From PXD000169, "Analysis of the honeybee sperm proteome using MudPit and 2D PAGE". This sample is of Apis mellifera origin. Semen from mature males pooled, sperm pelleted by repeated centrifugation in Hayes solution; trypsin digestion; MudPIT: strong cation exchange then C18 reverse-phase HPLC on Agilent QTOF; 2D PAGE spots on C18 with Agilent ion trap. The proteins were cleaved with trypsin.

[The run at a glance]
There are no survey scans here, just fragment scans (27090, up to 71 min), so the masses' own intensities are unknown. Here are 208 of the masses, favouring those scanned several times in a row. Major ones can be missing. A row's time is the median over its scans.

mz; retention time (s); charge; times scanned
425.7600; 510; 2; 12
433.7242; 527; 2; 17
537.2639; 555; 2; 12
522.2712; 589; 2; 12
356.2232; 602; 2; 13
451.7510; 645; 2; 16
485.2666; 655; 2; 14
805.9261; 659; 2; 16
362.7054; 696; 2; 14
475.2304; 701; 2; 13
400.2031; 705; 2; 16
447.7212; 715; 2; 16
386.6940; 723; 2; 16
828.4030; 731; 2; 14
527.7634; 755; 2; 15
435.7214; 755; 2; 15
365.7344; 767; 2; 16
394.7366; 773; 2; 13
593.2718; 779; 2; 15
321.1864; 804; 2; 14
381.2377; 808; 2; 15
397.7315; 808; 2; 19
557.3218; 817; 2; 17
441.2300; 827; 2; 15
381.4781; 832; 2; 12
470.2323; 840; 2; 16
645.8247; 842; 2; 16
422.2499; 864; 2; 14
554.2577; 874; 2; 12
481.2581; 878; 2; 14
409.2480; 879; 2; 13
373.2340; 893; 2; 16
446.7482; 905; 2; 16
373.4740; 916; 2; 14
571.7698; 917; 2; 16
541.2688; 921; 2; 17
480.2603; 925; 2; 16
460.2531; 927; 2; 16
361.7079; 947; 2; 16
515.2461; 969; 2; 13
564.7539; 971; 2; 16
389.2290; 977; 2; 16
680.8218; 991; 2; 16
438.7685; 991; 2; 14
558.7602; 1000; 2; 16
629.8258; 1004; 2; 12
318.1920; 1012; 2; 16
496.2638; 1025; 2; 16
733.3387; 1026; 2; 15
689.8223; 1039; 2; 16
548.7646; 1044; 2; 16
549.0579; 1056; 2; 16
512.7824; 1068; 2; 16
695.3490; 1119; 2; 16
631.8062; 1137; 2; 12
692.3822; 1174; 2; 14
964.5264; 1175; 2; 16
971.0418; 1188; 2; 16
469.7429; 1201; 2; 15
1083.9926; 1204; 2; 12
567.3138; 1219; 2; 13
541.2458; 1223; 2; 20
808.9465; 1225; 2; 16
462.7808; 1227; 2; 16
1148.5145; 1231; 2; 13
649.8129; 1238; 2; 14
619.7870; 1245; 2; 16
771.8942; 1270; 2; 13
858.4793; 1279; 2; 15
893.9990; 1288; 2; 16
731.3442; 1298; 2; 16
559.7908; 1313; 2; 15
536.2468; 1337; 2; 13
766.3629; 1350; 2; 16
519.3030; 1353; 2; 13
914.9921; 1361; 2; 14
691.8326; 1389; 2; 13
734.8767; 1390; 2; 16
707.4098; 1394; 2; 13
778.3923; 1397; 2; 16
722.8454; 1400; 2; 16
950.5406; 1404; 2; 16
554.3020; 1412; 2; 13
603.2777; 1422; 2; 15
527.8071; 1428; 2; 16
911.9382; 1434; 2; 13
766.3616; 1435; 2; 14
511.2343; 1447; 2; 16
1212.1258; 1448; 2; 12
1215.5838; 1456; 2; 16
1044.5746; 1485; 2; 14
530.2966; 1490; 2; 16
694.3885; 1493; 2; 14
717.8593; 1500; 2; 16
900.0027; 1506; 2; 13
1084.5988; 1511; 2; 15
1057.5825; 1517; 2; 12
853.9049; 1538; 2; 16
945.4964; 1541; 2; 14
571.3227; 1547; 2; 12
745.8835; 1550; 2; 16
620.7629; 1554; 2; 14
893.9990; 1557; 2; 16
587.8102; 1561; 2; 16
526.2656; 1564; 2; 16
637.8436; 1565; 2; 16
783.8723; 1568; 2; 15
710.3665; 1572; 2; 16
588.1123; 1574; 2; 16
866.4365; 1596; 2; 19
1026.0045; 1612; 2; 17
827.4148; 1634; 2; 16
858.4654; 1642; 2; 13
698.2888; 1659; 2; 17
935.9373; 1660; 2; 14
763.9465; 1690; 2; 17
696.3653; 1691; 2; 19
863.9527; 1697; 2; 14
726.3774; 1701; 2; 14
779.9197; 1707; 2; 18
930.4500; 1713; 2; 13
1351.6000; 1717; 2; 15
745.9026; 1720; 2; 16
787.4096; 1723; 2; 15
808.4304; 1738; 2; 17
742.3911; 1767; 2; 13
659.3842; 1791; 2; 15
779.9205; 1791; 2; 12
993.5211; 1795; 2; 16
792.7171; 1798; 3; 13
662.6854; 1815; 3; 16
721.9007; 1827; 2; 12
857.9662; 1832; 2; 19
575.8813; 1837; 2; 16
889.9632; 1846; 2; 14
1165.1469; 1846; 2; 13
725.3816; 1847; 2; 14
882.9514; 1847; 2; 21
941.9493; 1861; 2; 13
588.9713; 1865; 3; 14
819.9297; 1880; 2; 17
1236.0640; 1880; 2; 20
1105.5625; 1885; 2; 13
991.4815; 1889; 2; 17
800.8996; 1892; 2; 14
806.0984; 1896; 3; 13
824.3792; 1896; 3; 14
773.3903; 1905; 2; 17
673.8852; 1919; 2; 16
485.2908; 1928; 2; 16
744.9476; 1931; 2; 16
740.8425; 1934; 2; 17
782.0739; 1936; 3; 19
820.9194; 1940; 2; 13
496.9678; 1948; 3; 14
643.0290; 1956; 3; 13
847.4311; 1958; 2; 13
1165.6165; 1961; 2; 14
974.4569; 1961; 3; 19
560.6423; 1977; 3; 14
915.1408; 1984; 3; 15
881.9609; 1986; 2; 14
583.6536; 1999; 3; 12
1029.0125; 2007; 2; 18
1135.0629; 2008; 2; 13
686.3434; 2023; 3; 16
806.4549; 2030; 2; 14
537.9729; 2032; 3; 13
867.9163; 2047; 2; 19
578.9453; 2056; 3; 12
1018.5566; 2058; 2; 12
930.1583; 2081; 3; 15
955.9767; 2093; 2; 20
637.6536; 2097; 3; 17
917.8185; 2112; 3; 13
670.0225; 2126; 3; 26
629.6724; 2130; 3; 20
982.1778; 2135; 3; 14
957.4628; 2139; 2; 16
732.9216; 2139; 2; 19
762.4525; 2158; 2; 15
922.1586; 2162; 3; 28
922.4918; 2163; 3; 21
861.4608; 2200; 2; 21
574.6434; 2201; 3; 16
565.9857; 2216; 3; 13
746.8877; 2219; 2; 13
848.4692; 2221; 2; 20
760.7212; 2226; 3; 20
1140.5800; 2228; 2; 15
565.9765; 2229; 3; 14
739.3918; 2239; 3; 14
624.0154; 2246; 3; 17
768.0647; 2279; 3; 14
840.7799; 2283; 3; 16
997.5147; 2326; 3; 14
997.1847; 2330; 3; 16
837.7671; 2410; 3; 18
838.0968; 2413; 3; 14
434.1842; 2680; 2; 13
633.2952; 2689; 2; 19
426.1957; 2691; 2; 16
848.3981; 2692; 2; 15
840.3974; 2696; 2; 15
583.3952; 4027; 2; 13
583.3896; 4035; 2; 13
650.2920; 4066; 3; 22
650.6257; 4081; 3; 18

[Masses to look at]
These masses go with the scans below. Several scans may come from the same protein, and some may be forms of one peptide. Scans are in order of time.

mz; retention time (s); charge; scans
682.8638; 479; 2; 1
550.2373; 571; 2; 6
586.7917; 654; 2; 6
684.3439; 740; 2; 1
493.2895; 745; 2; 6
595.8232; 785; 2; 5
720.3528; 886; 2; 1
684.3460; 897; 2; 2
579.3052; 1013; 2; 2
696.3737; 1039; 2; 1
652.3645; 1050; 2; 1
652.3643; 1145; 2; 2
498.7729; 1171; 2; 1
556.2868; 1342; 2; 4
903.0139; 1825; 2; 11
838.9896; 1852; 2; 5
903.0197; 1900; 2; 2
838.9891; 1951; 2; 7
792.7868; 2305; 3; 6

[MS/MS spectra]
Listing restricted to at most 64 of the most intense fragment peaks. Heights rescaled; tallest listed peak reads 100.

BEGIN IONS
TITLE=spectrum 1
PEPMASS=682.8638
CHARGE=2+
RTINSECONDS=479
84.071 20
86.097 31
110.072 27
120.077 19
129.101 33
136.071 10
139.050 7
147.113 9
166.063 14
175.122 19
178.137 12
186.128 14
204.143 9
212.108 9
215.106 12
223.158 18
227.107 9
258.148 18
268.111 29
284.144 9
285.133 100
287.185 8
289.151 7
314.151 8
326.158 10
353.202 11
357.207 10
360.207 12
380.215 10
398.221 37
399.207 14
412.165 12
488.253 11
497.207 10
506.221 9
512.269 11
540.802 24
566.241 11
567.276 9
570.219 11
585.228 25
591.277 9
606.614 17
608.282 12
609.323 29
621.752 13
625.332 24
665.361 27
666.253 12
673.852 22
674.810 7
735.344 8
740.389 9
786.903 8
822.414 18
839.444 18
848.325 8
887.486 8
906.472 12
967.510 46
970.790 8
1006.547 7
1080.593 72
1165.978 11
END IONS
Possible sequences:
* FHLQTLHQANR (99%)
From: Probable serine/threonine-protein kinase kinX (LOC100577919, A0A7M7L9E8)
Interpreted peaks: 86.097 = immonium L/I | 110.072 = immonium H | 120.077 = a1 | 175.122 = y1 | 285.133 = b2 | 289.151 = y2 | 314.151 = QAN internal | 360.207 = y3 | 380.215 = b3-H2O | 398.221 = b3 | 488.253 = y4 | 540.802 = y9²⁺ | 608.282 = y5-NH3 | 609.323 = y10²⁺ | 625.332 = y5 | 673.852 = precursor-H2O²⁺ | 740.389 = b6 | 822.414 = y7-NH3 | 839.444 = y7 | 967.510 = y8 | 1080.593 = y9

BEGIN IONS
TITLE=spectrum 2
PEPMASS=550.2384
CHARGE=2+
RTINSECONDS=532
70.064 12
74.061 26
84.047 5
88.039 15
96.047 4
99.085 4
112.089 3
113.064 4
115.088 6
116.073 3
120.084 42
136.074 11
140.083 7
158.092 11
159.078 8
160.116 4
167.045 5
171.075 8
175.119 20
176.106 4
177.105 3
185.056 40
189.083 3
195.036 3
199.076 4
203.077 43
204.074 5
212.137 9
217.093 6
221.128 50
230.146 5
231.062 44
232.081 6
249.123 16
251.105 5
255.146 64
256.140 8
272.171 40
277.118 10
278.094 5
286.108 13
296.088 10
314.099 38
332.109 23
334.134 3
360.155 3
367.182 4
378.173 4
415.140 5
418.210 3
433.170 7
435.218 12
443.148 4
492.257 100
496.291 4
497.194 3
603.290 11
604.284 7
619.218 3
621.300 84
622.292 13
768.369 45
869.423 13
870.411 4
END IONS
Possible sequences:
* DDTFEGYPR (99%)
From: Probable serine/threonine-protein kinase kinX (LOC100577919, A0A7M7L9E8)
Interpreted peaks: 70.064 = immonium P | 74.061 = immonium T | 84.047 = immonium E-H2O | 88.039 = a1 | 112.089 = immonium R-NH3 | 120.084 = immonium F | 136.074 = immonium Y | 158.092 = y1-NH3 | 175.119 = y1 | 221.128 = TF-CO internal | 231.062 = b2 | 249.123 = TF internal | 255.146 = y2-NH3 | 272.171 = y2 | 277.118 = FE internal | 314.099 = b3-H2O | 332.109 = b3 | 360.155 = TFE-H2O internal | 378.173 = TFE internal | 418.210 = y3-NH3 | 435.218 = y7²⁺ | 492.257 = y4 | 603.290 = y5-H2O | 604.284 = y5-H2O M+1 | 621.300 = y5 | 768.369 = y6 | 869.423 = y7

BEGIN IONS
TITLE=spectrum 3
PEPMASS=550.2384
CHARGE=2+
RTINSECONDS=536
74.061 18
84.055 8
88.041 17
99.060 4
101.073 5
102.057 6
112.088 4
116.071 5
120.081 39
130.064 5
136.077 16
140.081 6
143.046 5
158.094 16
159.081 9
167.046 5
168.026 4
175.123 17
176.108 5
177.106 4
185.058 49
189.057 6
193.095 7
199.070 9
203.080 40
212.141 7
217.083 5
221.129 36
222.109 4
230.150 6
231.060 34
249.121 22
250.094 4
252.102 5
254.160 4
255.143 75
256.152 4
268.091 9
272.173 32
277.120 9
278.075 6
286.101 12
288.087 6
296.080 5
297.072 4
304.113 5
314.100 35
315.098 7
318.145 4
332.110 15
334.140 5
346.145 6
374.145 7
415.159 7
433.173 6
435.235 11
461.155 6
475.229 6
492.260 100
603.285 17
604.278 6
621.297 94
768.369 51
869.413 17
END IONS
The same precursor as scan 2 and at about the same time. The peaks in common include that scan's b2, b3, y1, y2, y4, y5, y6 and y7.
Possible sequences:
* DDTFEGYPR (99%)
From: Probable serine/threonine-protein kinase kinX (LOC100577919, A0A7M7L9E8)
Interpreted peaks: 74.061 = immonium T | 88.041 = a1 | 102.057 = immonium E | 112.088 = immonium R-NH3 | 120.081 = immonium F | 136.077 = immonium Y | 158.094 = y1-NH3 | 175.123 = y1 | 199.070 = DT-H2O internal | 217.083 = DT internal | 221.129 = TF-CO internal | 231.060 = b2 | 249.121 = TF internal | 254.160 = y2-H2O | 255.143 = y2-NH3 | 272.173 = y2 | 277.120 = FE internal | 304.113 = a3 | 314.100 = b3-H2O | 315.098 = b3-H2O M+1 | 318.145 = GYP internal | 332.110 = b3 | 334.140 = FEG internal | 435.235 = y3 | 461.155 = b4-H2O | 475.229 = y4-NH3 | 492.260 = y4 | 603.285 = y5-H2O | 604.278 = y5-NH3 | 621.297 = y5 | 768.369 = y6 | 869.413 = y7

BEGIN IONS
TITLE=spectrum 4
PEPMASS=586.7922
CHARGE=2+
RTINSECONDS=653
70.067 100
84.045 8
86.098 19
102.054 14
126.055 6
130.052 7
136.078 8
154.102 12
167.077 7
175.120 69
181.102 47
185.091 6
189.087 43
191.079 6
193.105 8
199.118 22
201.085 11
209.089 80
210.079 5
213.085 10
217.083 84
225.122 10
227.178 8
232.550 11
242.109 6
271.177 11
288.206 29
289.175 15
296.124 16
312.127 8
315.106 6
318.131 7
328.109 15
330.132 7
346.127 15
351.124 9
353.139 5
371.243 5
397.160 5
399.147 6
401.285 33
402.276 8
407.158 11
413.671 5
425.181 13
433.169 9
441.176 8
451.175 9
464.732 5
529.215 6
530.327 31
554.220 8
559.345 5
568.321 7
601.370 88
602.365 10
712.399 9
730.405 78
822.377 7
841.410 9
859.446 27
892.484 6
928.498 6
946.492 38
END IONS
Possible sequences:
* EPSEEAEIIR (99%)
From: Probable serine/threonine-protein kinase kinX (LOC100577919, A0A7M7L9E8)
Interpreted peaks: 70.067 = immonium P | 84.045 = immonium E-H2O | 86.098 = immonium L/I | 102.054 = a1 | 175.120 = y1 | 185.091 = PS internal | 189.087 = SE-CO internal | 201.085 = EA internal | 209.089 = b2-H2O | 217.083 = SE internal | 227.178 = II internal | 271.177 = y2-NH3 | 288.206 = y2 | 296.124 = b3-H2O | 328.109 = SEE-H2O internal | 330.132 = EEA internal | 346.127 = SEE internal | 401.285 = y3 | 425.181 = b4-H2O | 464.732 = y8-H2O²⁺ | 530.327 = y4 | 554.220 = b5-H2O | 601.370 = y5 | 602.365 = y5 M+1 | 712.399 = y6-H2O | 730.405 = y6 | 841.410 = y7-H2O | 859.446 = y7 | 928.498 = y8-H2O | 946.492 = y8

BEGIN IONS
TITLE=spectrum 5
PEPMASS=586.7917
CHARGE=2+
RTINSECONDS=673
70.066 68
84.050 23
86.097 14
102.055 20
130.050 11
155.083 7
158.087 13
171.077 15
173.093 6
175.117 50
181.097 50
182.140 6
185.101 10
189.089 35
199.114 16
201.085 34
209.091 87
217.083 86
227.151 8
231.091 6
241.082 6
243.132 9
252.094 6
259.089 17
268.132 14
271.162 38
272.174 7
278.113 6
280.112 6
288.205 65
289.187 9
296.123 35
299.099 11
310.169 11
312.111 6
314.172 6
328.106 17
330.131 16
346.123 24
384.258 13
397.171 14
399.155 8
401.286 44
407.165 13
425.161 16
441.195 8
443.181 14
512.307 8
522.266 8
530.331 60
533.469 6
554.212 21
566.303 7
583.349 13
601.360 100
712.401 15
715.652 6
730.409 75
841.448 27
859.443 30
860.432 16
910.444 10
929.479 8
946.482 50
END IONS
Same precursor as scan 4 and at about the same time. Recurring here: that scan's y1, y2, y3, y4, y5, y6, y7 and y8.
Possible sequences:
* EPSEEAEIIR (99%)
From: Probable serine/threonine-protein kinase kinX (LOC100577919, A0A7M7L9E8)
Interpreted peaks: 70.066 = immonium P | 86.097 = immonium L/I | 102.055 = a1 | 158.087 = y1-NH3 | 173.093 = EA-CO internal | 175.117 = y1 | 189.089 = SE-CO internal | 199.114 = a2 | 201.085 = EA internal | 209.091 = b2-H2O | 217.083 = SE internal | 241.082 = EE-H2O internal | 243.132 = EI internal | 259.089 = EE internal | 288.205 = y2 | 296.123 = b3-H2O | 314.172 = AEI internal | 330.131 = EEA internal | 346.123 = SEE internal | 384.258 = y3-NH3 | 401.286 = y3 | 425.161 = b4-H2O | 443.181 = b4 | 512.307 = y4-H2O | 522.266 = y9²⁺ | 530.331 = y4 | 554.212 = b5-H2O | 583.349 = y5-H2O | 601.360 = y5 | 712.401 = y6-H2O | 730.409 = y6 | 841.448 = y7-H2O | 859.443 = y7 | 860.432 = y7 M+1 | 929.479 = y8-NH3 | 946.482 = y8

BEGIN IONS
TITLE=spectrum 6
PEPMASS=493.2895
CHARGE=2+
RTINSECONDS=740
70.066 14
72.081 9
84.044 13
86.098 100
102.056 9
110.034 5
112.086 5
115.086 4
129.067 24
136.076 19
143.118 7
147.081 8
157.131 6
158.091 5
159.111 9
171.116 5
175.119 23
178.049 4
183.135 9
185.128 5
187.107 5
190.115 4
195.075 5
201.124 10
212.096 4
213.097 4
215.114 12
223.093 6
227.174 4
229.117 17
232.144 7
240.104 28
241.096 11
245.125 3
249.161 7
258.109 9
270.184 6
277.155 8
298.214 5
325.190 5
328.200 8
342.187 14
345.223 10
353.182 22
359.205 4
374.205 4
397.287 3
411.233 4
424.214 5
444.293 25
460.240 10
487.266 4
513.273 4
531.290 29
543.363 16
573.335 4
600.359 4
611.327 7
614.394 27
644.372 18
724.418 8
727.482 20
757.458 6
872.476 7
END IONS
Possible sequences:
* IDILATPSR (99%)
From: Probable serine/threonine-protein kinase kinX (LOC100577919, A0A7M7L9E8)
Interpreted peaks: 70.066 = immonium P | 86.098 = immonium L/I | 112.086 = immonium R-NH3 | 158.091 = y1-NH3 | 175.119 = y1 | 201.124 = a2 | 229.117 = b2 | 245.125 = y2-NH3 | 298.214 = ILA internal | 342.187 = y3-NH3 | 359.205 = y3 | 460.240 = y4 | 513.273 = y5-H2O | 531.290 = y5 | 644.372 = y6 | 724.418 = b7 | 757.458 = y7 | 872.476 = y8

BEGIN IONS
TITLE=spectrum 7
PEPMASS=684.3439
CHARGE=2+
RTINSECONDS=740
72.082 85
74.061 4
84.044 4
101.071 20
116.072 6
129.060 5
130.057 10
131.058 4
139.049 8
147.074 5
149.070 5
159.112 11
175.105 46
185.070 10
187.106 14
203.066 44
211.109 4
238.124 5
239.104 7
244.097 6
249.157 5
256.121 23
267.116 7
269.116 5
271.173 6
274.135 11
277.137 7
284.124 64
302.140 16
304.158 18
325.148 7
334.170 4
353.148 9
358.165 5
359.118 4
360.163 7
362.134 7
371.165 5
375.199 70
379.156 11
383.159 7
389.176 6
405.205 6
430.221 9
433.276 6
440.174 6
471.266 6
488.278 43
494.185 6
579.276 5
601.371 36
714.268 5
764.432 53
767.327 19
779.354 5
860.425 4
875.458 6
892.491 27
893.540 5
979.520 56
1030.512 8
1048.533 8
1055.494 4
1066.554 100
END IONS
Possible sequences:
* DSVSSQYLIAER (99%)
From: Probable serine/threonine-protein kinase kinX (LOC100577919, A0A7M7L9E8)
Interpreted peaks: 72.082 = immonium V | 84.044 = immonium E-H2O | 101.071 = immonium Q | 159.112 = SV-CO internal | 187.106 = SV internal | 203.066 = b2 | 274.135 = a3 | 284.124 = b3-H2O | 302.140 = b3 | 304.158 = y2 | 358.165 = y3-NH3 | 371.165 = b4-H2O | 375.199 = y3 | 379.156 = SQY internal | 389.176 = b4 | 471.266 = y4-NH3 | 488.278 = y4 | 601.371 = y5 | 764.432 = y6 | 767.327 = b7 | 875.458 = y7-NH3 | 892.491 = y7 | 979.520 = y8 | 1048.533 = y9-H2O | 1066.554 = y9

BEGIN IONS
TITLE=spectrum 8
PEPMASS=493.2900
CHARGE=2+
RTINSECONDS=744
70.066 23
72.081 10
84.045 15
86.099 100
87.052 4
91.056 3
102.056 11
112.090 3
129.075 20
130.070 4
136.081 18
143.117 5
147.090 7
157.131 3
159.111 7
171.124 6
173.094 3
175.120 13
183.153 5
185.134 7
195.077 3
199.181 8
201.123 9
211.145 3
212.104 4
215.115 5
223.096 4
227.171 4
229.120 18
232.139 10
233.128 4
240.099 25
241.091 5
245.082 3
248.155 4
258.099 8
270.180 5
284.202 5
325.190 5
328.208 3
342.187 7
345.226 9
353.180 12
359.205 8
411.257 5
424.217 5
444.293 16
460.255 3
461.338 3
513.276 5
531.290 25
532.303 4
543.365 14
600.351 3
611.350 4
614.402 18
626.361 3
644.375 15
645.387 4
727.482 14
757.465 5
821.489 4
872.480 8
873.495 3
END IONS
Same precursor as scan 6 and at about the same time. The peaks in common include that scan's b2, y1, y3, y5, y6, y7 and y8.
Possible sequences:
* IDILATPSR (99%)
From: Probable serine/threonine-protein kinase kinX (LOC100577919, A0A7M7L9E8)
Interpreted peaks: 70.066 = immonium P | 86.099 = immonium L/I | 112.090 = immonium R-NH3 | 173.094 = AT internal | 175.120 = y1 | 201.123 = a2 | 229.120 = b2 | 359.205 = y3 | 460.255 = y4 | 513.276 = y5-H2O | 531.290 = y5 | 626.361 = y6-H2O | 644.375 = y6 | 645.387 = y6 M+1 | 757.465 = y7 | 872.480 = y8 | 873.495 = y8 M+1

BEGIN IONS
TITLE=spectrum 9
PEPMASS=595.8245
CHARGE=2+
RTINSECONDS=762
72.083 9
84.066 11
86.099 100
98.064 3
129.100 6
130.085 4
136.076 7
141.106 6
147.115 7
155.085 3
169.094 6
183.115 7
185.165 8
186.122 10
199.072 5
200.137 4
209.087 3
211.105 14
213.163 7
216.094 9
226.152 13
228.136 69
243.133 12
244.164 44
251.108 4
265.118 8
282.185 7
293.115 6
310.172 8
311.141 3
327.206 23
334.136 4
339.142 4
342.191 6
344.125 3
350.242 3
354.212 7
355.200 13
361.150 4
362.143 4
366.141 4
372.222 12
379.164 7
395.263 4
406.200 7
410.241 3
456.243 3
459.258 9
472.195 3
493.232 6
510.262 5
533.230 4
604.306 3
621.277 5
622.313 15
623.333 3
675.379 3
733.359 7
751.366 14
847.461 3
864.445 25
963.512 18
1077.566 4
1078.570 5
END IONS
Possible sequences:
* INVLEYSQPK (99%)
From: Probable serine/threonine-protein kinase kinX (LOC100577919, A0A7M7L9E8)
Interpreted peaks: 72.083 = immonium V | 86.099 = immonium L/I | 129.100 = y1-H2O | 130.085 = y1-NH3 | 136.076 = immonium Y | 147.115 = y1 | 185.165 = VL-CO internal | 200.137 = a2 | 211.105 = b2-NH3 | 213.163 = VL internal | 216.094 = SQ internal | 226.152 = y2-H2O | 228.136 = b2 | 243.133 = LE internal | 244.164 = y2 | 251.108 = YS internal | 265.118 = EY-CO internal | 293.115 = EY internal | 310.172 = b3-NH3 | 327.206 = b3 | 354.212 = y3-H2O | 355.200 = y3-NH3 | 361.150 = YSQ-H2O internal | 372.222 = y3 | 379.164 = YSQ internal | 406.200 = LEY internal | 456.243 = NVLE internal | 459.258 = y4 | 493.232 = LEYS internal | 604.306 = y5-H2O | 622.313 = y5 | 733.359 = y6-H2O | 751.366 = y6 | 864.445 = y7 | 963.512 = y8 | 1077.566 = y9 | 1078.570 = y9 M+1

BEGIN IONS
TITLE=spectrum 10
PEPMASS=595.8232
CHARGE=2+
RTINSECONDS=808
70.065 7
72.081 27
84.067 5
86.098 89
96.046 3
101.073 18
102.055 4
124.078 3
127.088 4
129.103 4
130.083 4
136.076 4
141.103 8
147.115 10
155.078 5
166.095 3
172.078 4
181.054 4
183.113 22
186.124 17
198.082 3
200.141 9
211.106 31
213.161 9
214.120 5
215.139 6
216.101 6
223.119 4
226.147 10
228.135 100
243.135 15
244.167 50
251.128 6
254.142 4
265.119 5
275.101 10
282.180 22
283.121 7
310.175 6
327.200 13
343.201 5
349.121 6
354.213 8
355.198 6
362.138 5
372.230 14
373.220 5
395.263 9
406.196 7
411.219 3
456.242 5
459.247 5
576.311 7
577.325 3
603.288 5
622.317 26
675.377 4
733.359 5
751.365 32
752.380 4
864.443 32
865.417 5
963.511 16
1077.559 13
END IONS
Same precursor as scan 9. The peaks in common include scan 9's y2, y3, y4, y5, y6, y7, y8 and y9.
Possible sequences:
* INVLEYSQPK (99%)
From: Probable serine/threonine-protein kinase kinX (LOC100577919, A0A7M7L9E8)
Interpreted peaks: 70.065 = immonium P | 72.081 = immonium V | 86.098 = immonium L/I | 101.073 = immonium Q | 102.055 = immonium E | 129.103 = y1-H2O | 130.083 = y1-NH3 | 136.076 = immonium Y | 147.115 = y1 | 186.124 = NV-CO internal | 200.141 = a2 | 211.106 = b2-NH3 | 213.161 = VL internal | 214.120 = NV internal | 215.139 = LE-CO internal | 216.101 = SQ internal | 228.135 = b2 | 243.135 = LE internal | 244.167 = y2 | 310.175 = b3-NH3 | 327.200 = b3 | 354.213 = y3-H2O | 355.198 = y3-NH3 | 372.230 = y3 | 406.196 = LEY internal | 456.242 = NVLE internal | 459.247 = y4 | 622.317 = y5 | 733.359 = y6-H2O | 751.365 = y6 | 752.380 = y6 M+1 | 864.443 = y7 | 963.511 = y8 | 1077.559 = y9

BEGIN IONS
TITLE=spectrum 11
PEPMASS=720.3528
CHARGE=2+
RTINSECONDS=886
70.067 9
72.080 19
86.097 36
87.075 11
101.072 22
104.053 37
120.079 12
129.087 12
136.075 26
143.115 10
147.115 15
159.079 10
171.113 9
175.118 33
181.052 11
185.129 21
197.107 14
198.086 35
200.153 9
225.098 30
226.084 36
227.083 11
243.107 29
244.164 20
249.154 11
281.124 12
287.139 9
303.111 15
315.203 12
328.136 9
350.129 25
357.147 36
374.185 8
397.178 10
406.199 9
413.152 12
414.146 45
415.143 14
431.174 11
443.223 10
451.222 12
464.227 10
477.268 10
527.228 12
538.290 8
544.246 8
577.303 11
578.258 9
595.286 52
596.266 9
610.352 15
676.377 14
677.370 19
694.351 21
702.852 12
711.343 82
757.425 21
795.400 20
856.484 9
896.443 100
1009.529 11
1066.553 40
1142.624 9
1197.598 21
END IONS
Possible sequences:
* QNMGITTVGSFER (99%)
From: Probable serine/threonine-protein kinase kinX (LOC100577919, A0A7M7L9E8)
Interpreted peaks: 72.080 = immonium V | 86.097 = immonium L/I | 101.072 = a1 | 104.053 = immonium M | 120.079 = immonium F | 143.115 = GI-CO internal | 171.113 = GI internal | 175.118 = y1 | 225.098 = b2-H2O | 226.084 = b2-NH3 | 227.083 = b2-NH3 M+1 | 243.107 = b2 | 287.139 = y2-NH3 | 303.111 = NMG internal | 413.152 = b4-H2O | 414.146 = b4-NH3 | 415.143 = b4-NH3 M+1 | 431.174 = b4 | 451.222 = y3 | 527.228 = b5-NH3 | 544.246 = b5 | 578.258 = y5-NH3 | 595.286 = y5 | 694.351 = y6 | 711.343 = precursor-H2O²⁺ | 795.400 = y7 | 896.443 = y8 | 1009.529 = y9 | 1066.553 = y10 | 1197.598 = y11

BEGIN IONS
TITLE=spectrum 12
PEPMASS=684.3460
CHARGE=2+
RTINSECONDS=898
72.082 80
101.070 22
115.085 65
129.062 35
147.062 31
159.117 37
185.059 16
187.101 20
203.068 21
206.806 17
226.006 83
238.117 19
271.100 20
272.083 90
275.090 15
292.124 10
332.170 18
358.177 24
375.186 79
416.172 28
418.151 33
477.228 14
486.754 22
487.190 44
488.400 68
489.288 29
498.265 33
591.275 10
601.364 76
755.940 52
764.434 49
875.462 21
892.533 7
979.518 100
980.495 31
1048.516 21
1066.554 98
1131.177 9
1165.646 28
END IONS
The same precursor as scan 7, but 3 min later. Recurring here: that scan's b2, y5, y6, y8 and y9.
Possible sequences:
* DSVSSQYLIAER (99%)
From: Probable serine/threonine-protein kinase kinX (LOC100577919, A0A7M7L9E8)
Interpreted peaks: 72.082 = immonium V | 101.070 = immonium Q | 185.059 = b2-H2O | 203.068 = b2 | 292.124 = QY internal | 358.177 = y3-NH3 | 375.186 = y3 | 601.364 = y5 | 764.434 = y6 | 875.462 = y7-NH3 | 979.518 = y8 | 1048.516 = y9-H2O | 1066.554 = y9 | 1165.646 = y10

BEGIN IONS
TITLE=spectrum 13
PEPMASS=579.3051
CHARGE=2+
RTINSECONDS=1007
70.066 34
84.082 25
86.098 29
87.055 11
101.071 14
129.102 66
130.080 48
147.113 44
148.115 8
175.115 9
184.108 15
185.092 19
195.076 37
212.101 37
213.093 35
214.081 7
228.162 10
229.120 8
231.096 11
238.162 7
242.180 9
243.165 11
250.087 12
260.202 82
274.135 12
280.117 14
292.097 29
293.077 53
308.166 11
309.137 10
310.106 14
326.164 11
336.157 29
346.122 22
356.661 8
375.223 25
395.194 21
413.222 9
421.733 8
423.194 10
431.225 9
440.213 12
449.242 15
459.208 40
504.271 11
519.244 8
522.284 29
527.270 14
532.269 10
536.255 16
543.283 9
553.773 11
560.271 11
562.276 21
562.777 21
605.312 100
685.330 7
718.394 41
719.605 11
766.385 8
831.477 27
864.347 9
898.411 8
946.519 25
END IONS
Possible sequences:
* NPDLLTEDLK (99%)
From: Probable serine/threonine-protein kinase kinX (LOC100577919, A0A7M7L9E8)
Interpreted peaks: 70.066 = immonium P | 84.082 = immonium K-NH3 | 86.098 = immonium L/I | 87.055 = a1 | 129.102 = y1-H2O | 147.113 = y1 | 148.115 = y1 M+1 | 184.108 = a2 | 195.076 = b2-NH3 | 212.101 = b2 | 229.120 = DL internal | 231.096 = TE internal | 243.165 = y2-NH3 | 260.202 = y2 | 310.106 = b3-NH3 | 346.122 = TED internal | 375.223 = y3 | 423.194 = b4-NH3 | 440.213 = b4 | 459.208 = LTED internal | 504.271 = y4 | 522.284 = y9²⁺ | 605.312 = y5 | 718.394 = y6 | 831.477 = y7 | 898.411 = b8 | 946.519 = y8

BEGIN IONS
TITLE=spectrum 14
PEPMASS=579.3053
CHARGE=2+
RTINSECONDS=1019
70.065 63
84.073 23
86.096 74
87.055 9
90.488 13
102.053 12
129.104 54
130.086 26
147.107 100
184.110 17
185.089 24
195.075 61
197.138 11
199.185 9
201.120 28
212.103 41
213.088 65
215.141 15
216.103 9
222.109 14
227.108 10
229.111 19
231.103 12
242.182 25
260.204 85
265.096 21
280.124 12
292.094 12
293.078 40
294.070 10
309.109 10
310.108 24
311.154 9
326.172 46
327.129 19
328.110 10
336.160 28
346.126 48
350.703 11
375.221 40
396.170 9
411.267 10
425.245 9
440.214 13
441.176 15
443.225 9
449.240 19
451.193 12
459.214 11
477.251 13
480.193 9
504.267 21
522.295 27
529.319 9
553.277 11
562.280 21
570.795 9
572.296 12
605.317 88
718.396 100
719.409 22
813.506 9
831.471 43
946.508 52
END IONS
Same precursor as scan 13 and at about the same time. Recurring here: scan 13's b4, y3, y4, y5, y6, y7, y8 and y9²⁺.
Possible sequences:
* NPDLLTEDLK (99%)
From: Probable serine/threonine-protein kinase kinX (LOC100577919, A0A7M7L9E8)
Interpreted peaks: 70.065 = immonium P | 86.096 = immonium L/I | 87.055 = a1 | 102.053 = immonium E | 129.104 = y1-H2O | 130.086 = y1-NH3 | 184.110 = a2 | 185.089 = PD-CO internal | 195.075 = b2-NH3 | 212.103 = b2 | 213.088 = PD internal | 215.141 = LT internal | 242.182 = y2-H2O | 310.108 = b3-NH3 | 326.172 = PDL internal | 327.129 = b3 | 328.110 = TED-H2O internal | 346.126 = TED internal | 350.703 = y6-H2O²⁺ | 375.221 = y3 | 440.214 = b4 | 459.214 = LTED internal | 504.267 = y4 | 522.295 = y9²⁺ | 570.795 = precursor-NH3²⁺ | 605.317 = y5 | 718.396 = y6 | 719.409 = y6 M+1 | 831.471 = y7 | 946.508 = y8

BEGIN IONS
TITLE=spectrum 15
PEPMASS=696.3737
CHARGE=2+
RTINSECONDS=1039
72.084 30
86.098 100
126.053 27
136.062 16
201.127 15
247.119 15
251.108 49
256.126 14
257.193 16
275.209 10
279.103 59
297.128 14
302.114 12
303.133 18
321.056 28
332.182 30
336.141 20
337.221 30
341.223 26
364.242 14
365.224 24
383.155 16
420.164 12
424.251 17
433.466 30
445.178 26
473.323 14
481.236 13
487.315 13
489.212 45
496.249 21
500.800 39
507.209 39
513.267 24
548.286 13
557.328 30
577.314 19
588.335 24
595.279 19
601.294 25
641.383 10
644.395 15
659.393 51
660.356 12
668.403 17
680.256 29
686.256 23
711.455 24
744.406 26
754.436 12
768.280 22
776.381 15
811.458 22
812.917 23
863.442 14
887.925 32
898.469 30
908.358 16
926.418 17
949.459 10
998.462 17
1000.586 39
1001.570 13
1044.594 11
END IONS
Possible sequences:
* DYIDILATPSRK (90%)
From: Probable serine/threonine-protein kinase kinX (LOC100577919, A0A7M7L9E8)
Interpreted peaks: 86.098 = immonium L/I | 251.108 = a2 | 279.103 = b2 | 487.315 = y4 | 489.212 = b4-H2O | 500.800 = y9²⁺ | 507.209 = b4 | 557.328 = y10²⁺ | 588.335 = y5 | 641.383 = y6-H2O | 659.393 = y6 | 754.436 = y7-H2O | 1000.586 = y9

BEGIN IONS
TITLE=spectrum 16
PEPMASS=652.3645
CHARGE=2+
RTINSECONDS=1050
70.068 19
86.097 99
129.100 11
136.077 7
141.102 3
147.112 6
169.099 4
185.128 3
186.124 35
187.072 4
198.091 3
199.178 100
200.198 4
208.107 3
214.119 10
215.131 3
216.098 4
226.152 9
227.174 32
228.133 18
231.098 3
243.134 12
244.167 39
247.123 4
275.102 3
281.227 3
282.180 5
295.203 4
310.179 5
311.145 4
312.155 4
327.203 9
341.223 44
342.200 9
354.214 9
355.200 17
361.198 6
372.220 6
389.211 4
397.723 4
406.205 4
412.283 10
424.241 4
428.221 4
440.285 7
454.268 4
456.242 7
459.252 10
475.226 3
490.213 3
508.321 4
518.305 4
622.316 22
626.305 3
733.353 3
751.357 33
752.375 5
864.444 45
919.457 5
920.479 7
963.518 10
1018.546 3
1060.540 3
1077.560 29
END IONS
Compared with scan 9, this peptide measures about 113.08 Da heavier. The peaks in common include scan 9's y2, y3, y4, y5, y6, y7, y8 and y9. Shifted by that mass: that scan's b2 to 341.223 (b3 here), b3 to 440.285 (b4 here).
Possible sequences:
* LINVLEYSQPK (99%)
From: Probable serine/threonine-protein kinase kinX (LOC100577919, A0A7M7L9E8)
Interpreted peaks: 70.068 = immonium P | 86.097 = immonium L/I | 129.100 = y1-H2O | 136.077 = immonium Y | 147.112 = y1 | 186.124 = NV-CO internal | 198.091 = SQ-H2O internal | 199.178 = a2 | 214.119 = NV internal | 216.098 = SQ internal | 226.152 = y2-H2O | 227.174 = b2 | 228.133 = IN internal | 243.134 = LE internal | 244.167 = y2 | 327.203 = INV internal | 341.223 = b3 | 342.200 = VLE internal | 354.214 = y3-H2O | 355.200 = y3-NH3 | 372.220 = y3 | 440.285 = b4 | 456.242 = NVLE internal | 459.252 = y4 | 622.316 = y5 | 733.353 = y6-H2O | 751.357 = y6 | 864.444 = y7 | 963.518 = y8 | 1060.540 = b9 | 1077.560 = y9

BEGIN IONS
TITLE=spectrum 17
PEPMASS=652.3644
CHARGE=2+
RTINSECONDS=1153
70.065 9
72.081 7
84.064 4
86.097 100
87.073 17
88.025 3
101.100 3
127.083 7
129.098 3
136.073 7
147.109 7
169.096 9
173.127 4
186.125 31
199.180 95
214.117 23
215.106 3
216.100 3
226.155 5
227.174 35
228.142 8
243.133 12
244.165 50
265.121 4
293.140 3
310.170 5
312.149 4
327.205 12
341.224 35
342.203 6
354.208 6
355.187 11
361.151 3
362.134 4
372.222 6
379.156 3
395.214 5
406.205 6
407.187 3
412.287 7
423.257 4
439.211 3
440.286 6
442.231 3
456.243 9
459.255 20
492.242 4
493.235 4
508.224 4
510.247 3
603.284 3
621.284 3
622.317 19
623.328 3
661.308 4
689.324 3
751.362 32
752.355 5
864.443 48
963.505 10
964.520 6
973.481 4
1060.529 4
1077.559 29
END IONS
The same precursor as scan 16, but 2 min later. Recurring here: that scan's y2, y3, y4, y5, y6, y7, y8 and y9.
Possible sequences:
* LINVLEYSQPK (99%)
From: Probable serine/threonine-protein kinase kinX (LOC100577919, A0A7M7L9E8)
Interpreted peaks: 70.065 = immonium P | 72.081 = immonium V | 86.097 = immonium L/I | 147.109 = y1 | 186.125 = NV-CO internal | 199.180 = a2 | 214.117 = NV internal | 216.100 = SQ internal | 226.155 = y2-H2O | 227.174 = b2 | 243.133 = LE internal | 244.165 = y2 | 327.205 = INV internal | 341.224 = b3 | 342.203 = VLE internal | 354.208 = y3-H2O | 361.151 = YSQ-H2O internal | 372.222 = y3 | 379.156 = YSQ internal | 412.287 = a4 | 423.257 = b4-NH3 | 440.286 = b4 | 442.231 = y4-NH3 | 456.243 = NVLE internal | 459.255 = y4 | 493.235 = LEYS internal | 622.317 = y5 | 623.328 = y5 M+1 | 751.362 = y6 | 752.355 = y6 M+1 | 864.443 = y7 | 963.505 = y8 | 964.520 = y8 M+1 | 1077.559 = y9

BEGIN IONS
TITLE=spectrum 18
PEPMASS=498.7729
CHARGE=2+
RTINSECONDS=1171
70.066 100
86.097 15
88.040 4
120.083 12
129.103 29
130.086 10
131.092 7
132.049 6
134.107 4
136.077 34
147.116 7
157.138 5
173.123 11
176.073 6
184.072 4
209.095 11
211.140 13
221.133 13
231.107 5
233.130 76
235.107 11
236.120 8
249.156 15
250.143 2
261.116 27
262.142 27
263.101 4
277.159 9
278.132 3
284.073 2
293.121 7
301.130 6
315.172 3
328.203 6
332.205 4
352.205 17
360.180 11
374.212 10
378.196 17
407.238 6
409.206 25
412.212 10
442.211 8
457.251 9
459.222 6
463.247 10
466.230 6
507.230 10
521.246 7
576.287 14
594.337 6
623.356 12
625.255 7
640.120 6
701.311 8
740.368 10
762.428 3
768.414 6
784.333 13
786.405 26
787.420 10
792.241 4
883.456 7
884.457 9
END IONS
Possible sequences:
* LPYLTFDK (99%)
From: Probable serine/threonine-protein kinase kinX (LOC100577919, A0A7M7L9E8)
Interpreted peaks: 70.066 = immonium P | 86.097 = immonium L/I | 88.040 = immonium D | 120.083 = immonium F | 129.103 = y1-H2O | 130.086 = y1-NH3 | 136.077 = immonium Y | 147.116 = y1 | 211.140 = b2 | 262.142 = y2 | 374.212 = b3 | 409.206 = y3 | 623.356 = y5 | 768.414 = y6-H2O | 786.405 = y6 | 787.420 = y6 M+1 | 883.456 = y7

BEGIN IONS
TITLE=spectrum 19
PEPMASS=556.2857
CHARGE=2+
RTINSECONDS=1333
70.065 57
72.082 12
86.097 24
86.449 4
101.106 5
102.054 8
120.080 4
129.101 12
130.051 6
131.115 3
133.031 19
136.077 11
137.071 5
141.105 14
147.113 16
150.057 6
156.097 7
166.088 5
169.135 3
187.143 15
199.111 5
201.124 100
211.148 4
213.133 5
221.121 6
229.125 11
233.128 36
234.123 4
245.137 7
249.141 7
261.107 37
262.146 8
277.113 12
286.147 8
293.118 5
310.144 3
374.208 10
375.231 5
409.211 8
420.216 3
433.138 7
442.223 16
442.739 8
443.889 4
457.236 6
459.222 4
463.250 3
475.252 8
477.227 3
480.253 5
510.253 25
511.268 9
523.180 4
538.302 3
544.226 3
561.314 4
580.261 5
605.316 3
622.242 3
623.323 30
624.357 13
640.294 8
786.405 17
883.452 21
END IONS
Against scan 18, the neutral mass is about 115.03 Da heavier. Shared peaks include scan 18's y1, y2, y3, y6 and y7.
Possible sequences:
* DLPYLTFDK (99%)
From: Probable serine/threonine-protein kinase kinX (LOC100577919, A0A7M7L9E8)
Interpreted peaks: 70.065 = immonium P | 86.097 = immonium L/I | 101.106 = immonium K | 120.080 = immonium F | 129.101 = y1-H2O | 136.077 = immonium Y | 147.113 = y1 | 201.124 = a2 | 211.148 = LP internal | 229.125 = b2 | 262.146 = y2 | 374.208 = LPY internal | 409.211 = y3 | 442.223 = y7²⁺ | 475.252 = PYLT internal | 510.253 = y4 | 605.316 = y5-H2O | 623.323 = y5 | 786.405 = y6 | 883.452 = y7

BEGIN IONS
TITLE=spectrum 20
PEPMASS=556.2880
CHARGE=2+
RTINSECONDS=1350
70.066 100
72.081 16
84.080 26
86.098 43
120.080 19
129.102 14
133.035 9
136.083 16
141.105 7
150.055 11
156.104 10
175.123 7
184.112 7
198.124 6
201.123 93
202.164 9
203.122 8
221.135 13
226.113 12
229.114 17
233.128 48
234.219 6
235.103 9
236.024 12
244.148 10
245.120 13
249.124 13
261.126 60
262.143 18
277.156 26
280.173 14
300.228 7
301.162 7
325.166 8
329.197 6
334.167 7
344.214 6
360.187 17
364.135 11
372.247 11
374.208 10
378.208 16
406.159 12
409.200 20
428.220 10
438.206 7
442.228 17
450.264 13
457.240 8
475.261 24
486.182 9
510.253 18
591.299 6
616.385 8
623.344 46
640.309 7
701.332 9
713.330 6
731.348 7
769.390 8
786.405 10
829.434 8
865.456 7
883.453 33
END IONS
Same precursor as scan 19 and at about the same time. Shared peaks include scan 19's y2, y3, y4, y6, y7 and y7²⁺.
Possible sequences:
* DLPYLTFDK (99%)
From: Probable serine/threonine-protein kinase kinX (LOC100577919, A0A7M7L9E8)
Interpreted peaks: 70.066 = immonium P | 84.080 = immonium K-NH3 | 86.098 = immonium L/I | 120.080 = immonium F | 129.102 = y1-H2O | 201.123 = a2 | 229.114 = b2 | 233.128 = PY-CO internal | 245.120 = y2-NH3 | 249.124 = TF internal | 261.126 = PY internal | 262.143 = y2 | 277.156 = YL internal | 374.208 = LPY internal | 409.200 = y3 | 442.228 = y7²⁺ | 510.253 = y4 | 623.344 = y5 | 769.390 = y6-NH3 | 786.405 = y6 | 865.456 = y7-H2O | 883.453 = y7

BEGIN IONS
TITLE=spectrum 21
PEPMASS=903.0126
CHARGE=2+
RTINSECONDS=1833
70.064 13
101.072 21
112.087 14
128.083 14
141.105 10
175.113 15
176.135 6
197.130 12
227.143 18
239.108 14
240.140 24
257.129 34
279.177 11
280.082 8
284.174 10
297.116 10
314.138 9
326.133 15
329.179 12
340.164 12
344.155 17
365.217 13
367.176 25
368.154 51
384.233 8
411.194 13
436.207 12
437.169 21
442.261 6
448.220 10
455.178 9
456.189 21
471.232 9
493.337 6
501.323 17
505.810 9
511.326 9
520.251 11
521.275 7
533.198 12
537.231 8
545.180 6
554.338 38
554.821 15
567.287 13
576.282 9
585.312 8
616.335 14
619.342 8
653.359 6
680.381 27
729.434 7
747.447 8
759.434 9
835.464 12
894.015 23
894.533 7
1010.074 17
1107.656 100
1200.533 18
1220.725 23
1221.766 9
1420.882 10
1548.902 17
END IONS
Possible sequences:
* QQGASILPPALLDNLVR (99%)
From: Probable serine/threonine-protein kinase kinX (LOC100577919, A0A7M7L9E8)
Interpreted peaks: 70.064 = immonium P | 101.072 = a1 | 112.087 = immonium R-NH3 | 175.113 = y1 | 239.108 = b2-H2O | 257.129 = b2 | 297.116 = b3-NH3 | 314.138 = b3 | 344.155 = QGAS internal | 367.176 = b4-H2O | 368.154 = b4-NH3 | 455.178 = b5-NH3 | 501.323 = y4 | 505.810 = y9²⁺ | 554.338 = y10²⁺ | 567.287 = b6-H2O | 585.312 = b6 | 616.335 = y5 | 680.381 = b7-H2O | 729.434 = y6 | 894.015 = precursor-H2O²⁺ | 894.533 = precursor-NH3²⁺ | 1107.656 = y10 | 1220.725 = y11 | 1420.882 = y13 | 1548.902 = y15

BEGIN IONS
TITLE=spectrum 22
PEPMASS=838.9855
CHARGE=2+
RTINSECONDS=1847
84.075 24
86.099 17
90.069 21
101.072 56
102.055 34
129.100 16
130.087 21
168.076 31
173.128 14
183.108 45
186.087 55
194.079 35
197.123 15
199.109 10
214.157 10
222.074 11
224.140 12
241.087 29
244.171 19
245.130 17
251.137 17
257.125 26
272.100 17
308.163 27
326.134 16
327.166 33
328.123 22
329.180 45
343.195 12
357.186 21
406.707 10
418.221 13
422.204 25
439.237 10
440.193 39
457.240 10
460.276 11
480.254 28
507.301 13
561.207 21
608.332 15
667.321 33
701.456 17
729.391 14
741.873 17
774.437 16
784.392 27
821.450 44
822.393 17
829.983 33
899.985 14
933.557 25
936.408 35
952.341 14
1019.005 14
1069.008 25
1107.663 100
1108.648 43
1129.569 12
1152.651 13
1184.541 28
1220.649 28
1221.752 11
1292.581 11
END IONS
Possible sequences:
* QGASILPPALLDNLVR (65%)
From: Probable serine/threonine-protein kinase kinX (LOC100577919, A0A7M7L9E8), if the peptide is right
Interpreted peaks: 86.099 = immonium L/I | 101.072 = a1 | 168.076 = b2-H2O | 186.087 = b2 | 257.125 = b3 | 326.134 = b4-H2O | 329.180 = GASI internal | 439.237 = b5-H2O | 457.240 = b5 | 829.983 = precursor-H2O²⁺ | 1107.663 = y10

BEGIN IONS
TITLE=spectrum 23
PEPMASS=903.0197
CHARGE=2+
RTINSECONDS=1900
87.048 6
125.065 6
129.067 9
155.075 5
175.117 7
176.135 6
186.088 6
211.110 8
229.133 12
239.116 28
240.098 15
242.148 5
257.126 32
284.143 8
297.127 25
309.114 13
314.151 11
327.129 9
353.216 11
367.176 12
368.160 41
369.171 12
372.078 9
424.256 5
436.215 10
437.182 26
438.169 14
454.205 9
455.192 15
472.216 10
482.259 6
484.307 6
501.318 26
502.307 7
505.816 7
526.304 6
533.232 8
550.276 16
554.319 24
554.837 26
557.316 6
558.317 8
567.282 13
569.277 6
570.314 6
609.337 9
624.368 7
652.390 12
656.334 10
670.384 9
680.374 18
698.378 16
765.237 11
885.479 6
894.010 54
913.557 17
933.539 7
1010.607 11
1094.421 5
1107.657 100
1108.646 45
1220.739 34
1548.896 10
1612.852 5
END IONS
Same precursor as scan 21. Shared peaks include that scan's b2, y1, y4, y9²⁺, y10, y11 and y15.
Possible sequences:
* QQGASILPPALLDNLVR (99%)
From: Probable serine/threonine-protein kinase kinX (LOC100577919, A0A7M7L9E8)
Interpreted peaks: 129.067 = GA internal | 175.117 = y1 | 186.088 = QG internal | 229.133 = a2 | 239.116 = b2-H2O | 240.098 = b2-NH3 | 257.126 = b2 | 297.127 = b3-NH3 | 314.151 = b3 | 367.176 = b4-H2O | 368.160 = b4-NH3 | 454.205 = b5-H2O | 455.192 = b5-NH3 | 472.216 = b5 | 501.318 = y4 | 505.816 = y9²⁺ | 554.319 = y10²⁺ | 567.282 = b6-H2O | 670.384 = a7 | 680.374 = b7-H2O | 698.378 = b7 | 894.010 = precursor-H2O²⁺ | 913.557 = y8 | 1010.607 = y9 | 1107.657 = y10 | 1108.646 = y10 M+1 | 1220.739 = y11 | 1548.896 = y15 | 1612.852 = b16-H2O

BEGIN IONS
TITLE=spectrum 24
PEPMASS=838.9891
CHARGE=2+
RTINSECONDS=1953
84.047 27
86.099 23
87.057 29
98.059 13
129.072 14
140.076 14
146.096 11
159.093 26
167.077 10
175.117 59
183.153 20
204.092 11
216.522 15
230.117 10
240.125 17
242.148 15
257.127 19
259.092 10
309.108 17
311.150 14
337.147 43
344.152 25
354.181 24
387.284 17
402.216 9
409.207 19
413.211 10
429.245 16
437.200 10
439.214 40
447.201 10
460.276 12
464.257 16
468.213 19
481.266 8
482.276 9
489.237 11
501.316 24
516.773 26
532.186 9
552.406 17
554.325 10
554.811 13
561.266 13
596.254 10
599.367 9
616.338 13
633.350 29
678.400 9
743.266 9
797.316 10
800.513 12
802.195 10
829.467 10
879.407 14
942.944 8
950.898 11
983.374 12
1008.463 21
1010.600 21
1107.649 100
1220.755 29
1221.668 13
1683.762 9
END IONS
Relative to scan 21, this peptide measures about 128.05 Da lighter. The peaks in common include that scan's y1, y4, y5, y10 and y10²⁺.
Possible sequences:
* QGASILPPALLDNLVR (99%)
From: Probable serine/threonine-protein kinase kinX (LOC100577919, A0A7M7L9E8)
Interpreted peaks: 84.047 = immonium Q-NH3 | 86.099 = immonium L/I | 87.057 = immonium N | 175.117 = y1 | 257.127 = b3 | 344.152 = b4 | 387.284 = y3 | 439.214 = b5-H2O | 501.316 = y4 | 554.325 = y10²⁺ | 616.338 = y5 | 1010.600 = y9 | 1107.649 = y10 | 1220.755 = y11

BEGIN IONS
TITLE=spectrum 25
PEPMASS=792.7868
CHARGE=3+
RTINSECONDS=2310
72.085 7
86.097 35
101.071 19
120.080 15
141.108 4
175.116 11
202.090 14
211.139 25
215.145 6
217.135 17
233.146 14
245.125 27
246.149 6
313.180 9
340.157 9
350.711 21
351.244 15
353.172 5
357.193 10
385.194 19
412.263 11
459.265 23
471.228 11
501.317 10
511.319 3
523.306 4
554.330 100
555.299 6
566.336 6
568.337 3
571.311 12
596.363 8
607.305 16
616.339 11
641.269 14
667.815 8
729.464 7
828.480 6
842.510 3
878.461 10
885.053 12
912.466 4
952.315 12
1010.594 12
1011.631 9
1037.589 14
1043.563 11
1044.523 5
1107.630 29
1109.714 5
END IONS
Compared with scan 23, the neutral mass is about 571.31 Da heavier. The peaks in common include scan 23's y1, y4, y9 and y10²⁺.
Possible sequences:
* MLITLQQGASILPPALLDNLVR (90%)
From: Probable serine/threonine-protein kinase kinX (LOC100577919, A0A7M7L9E8)
Interpreted peaks: 86.097 = immonium L/I | 101.071 = immonium Q | 175.116 = y1 | 217.135 = a2 | 245.125 = b2 | 459.265 = b4 | 501.317 = y4 | 554.330 = y10²⁺ | 616.339 = y5 | 828.480 = b7 | 842.510 = y7 | 1010.594 = y9 | 1043.563 = b10 | 1107.630 = y10

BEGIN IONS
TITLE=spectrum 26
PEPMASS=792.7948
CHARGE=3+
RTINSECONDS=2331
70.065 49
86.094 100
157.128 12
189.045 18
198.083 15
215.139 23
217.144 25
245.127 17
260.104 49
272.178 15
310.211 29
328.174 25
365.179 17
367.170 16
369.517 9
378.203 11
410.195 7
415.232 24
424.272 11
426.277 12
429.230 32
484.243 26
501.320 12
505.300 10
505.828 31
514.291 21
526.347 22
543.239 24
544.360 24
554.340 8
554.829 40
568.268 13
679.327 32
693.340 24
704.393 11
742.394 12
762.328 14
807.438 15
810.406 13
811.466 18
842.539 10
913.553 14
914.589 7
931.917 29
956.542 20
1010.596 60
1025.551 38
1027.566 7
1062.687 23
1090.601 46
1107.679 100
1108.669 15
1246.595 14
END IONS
Same precursor as scan 25 and at about the same time. Recurring here: that scan's b2, y4, y9 and y10²⁺.
Possible sequences:
* MLITLQQGASILPPALLDNLVR (90%)
From: Probable serine/threonine-protein kinase kinX (LOC100577919, A0A7M7L9E8)
Interpreted peaks: 70.065 = immonium P | 86.094 = immonium L/I | 215.139 = IT internal | 217.144 = a2 | 245.127 = b2 | 501.320 = y4 | 505.828 = y9²⁺ | 554.340 = y10²⁺ | 811.466 = b7-NH3 | 842.539 = y7 | 913.553 = y8 | 956.542 = b9 | 1010.596 = y9 | 1025.551 = b10-H2O | 1090.601 = y10-NH3 | 1107.679 = y10 | 1108.669 = y10 M+1

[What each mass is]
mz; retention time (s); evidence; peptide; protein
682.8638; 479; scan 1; FHLQTLHQANR; Probable serine/threonine-protein kinase kinX (A0A7M7L9E8)
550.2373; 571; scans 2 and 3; DDTFEGYPR; Probable serine/threonine-protein kinase kinX (A0A7M7L9E8)
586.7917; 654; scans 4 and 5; EPSEEAEIIR; Probable serine/threonine-protein kinase kinX (A0A7M7L9E8)
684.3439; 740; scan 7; DSVSSQYLIAER; Probable serine/threonine-protein kinase kinX (A0A7M7L9E8)
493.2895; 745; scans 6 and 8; IDILATPSR; Probable serine/threonine-protein kinase kinX (A0A7M7L9E8)
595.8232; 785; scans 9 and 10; INVLEYSQPK; Probable serine/threonine-protein kinase kinX (A0A7M7L9E8)
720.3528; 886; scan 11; QNMGITTVGSFER; Probable serine/threonine-protein kinase kinX (A0A7M7L9E8)
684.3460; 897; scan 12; DSVSSQYLIAER; Probable serine/threonine-protein kinase kinX (A0A7M7L9E8)
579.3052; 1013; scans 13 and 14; NPDLLTEDLK; Probable serine/threonine-protein kinase kinX (A0A7M7L9E8)
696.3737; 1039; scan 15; DYIDILATPSRK; Probable serine/threonine-protein kinase kinX (A0A7M7L9E8)
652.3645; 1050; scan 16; LINVLEYSQPK; Probable serine/threonine-protein kinase kinX (A0A7M7L9E8)
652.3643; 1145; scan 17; LINVLEYSQPK; Probable serine/threonine-protein kinase kinX (A0A7M7L9E8)
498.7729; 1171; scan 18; LPYLTFDK; Probable serine/threonine-protein kinase kinX (A0A7M7L9E8)
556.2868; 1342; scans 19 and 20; DLPYLTFDK; Probable serine/threonine-protein kinase kinX (A0A7M7L9E8)
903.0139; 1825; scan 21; QQGASILPPALLDNLVR; Probable serine/threonine-protein kinase kinX (A0A7M7L9E8)
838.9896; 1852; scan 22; QGASILPPALLDNLVR (uncertain); Probable serine/threonine-protein kinase kinX (A0A7M7L9E8), if the peptide is right
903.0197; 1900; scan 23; QQGASILPPALLDNLVR; Probable serine/threonine-protein kinase kinX (A0A7M7L9E8)
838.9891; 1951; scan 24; QGASILPPALLDNLVR; Probable serine/threonine-protein kinase kinX (A0A7M7L9E8)
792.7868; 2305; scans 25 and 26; MLITLQQGASILPPALLDNLVR; Probable serine/threonine-protein kinase kinX (A0A7M7L9E8)

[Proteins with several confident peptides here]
- Scans 1, 2, 3, 4, 5, 6, 7, 8, 9, 10, 11, 12, 13, 14, 15, 16, 17, 18, 19, 20, 21, 23, 24, 25 and 26: 15 peptides of Probable serine/threonine-protein kinase kinX (LOC100577919, A0A7M7L9E8). These scans cover residues 29-37, 110-121, 153-174, 220-244, 272-282, 593-602, 664-672, 713-722 and 818-828 of its 868 residues. Scan 22 may belong here too.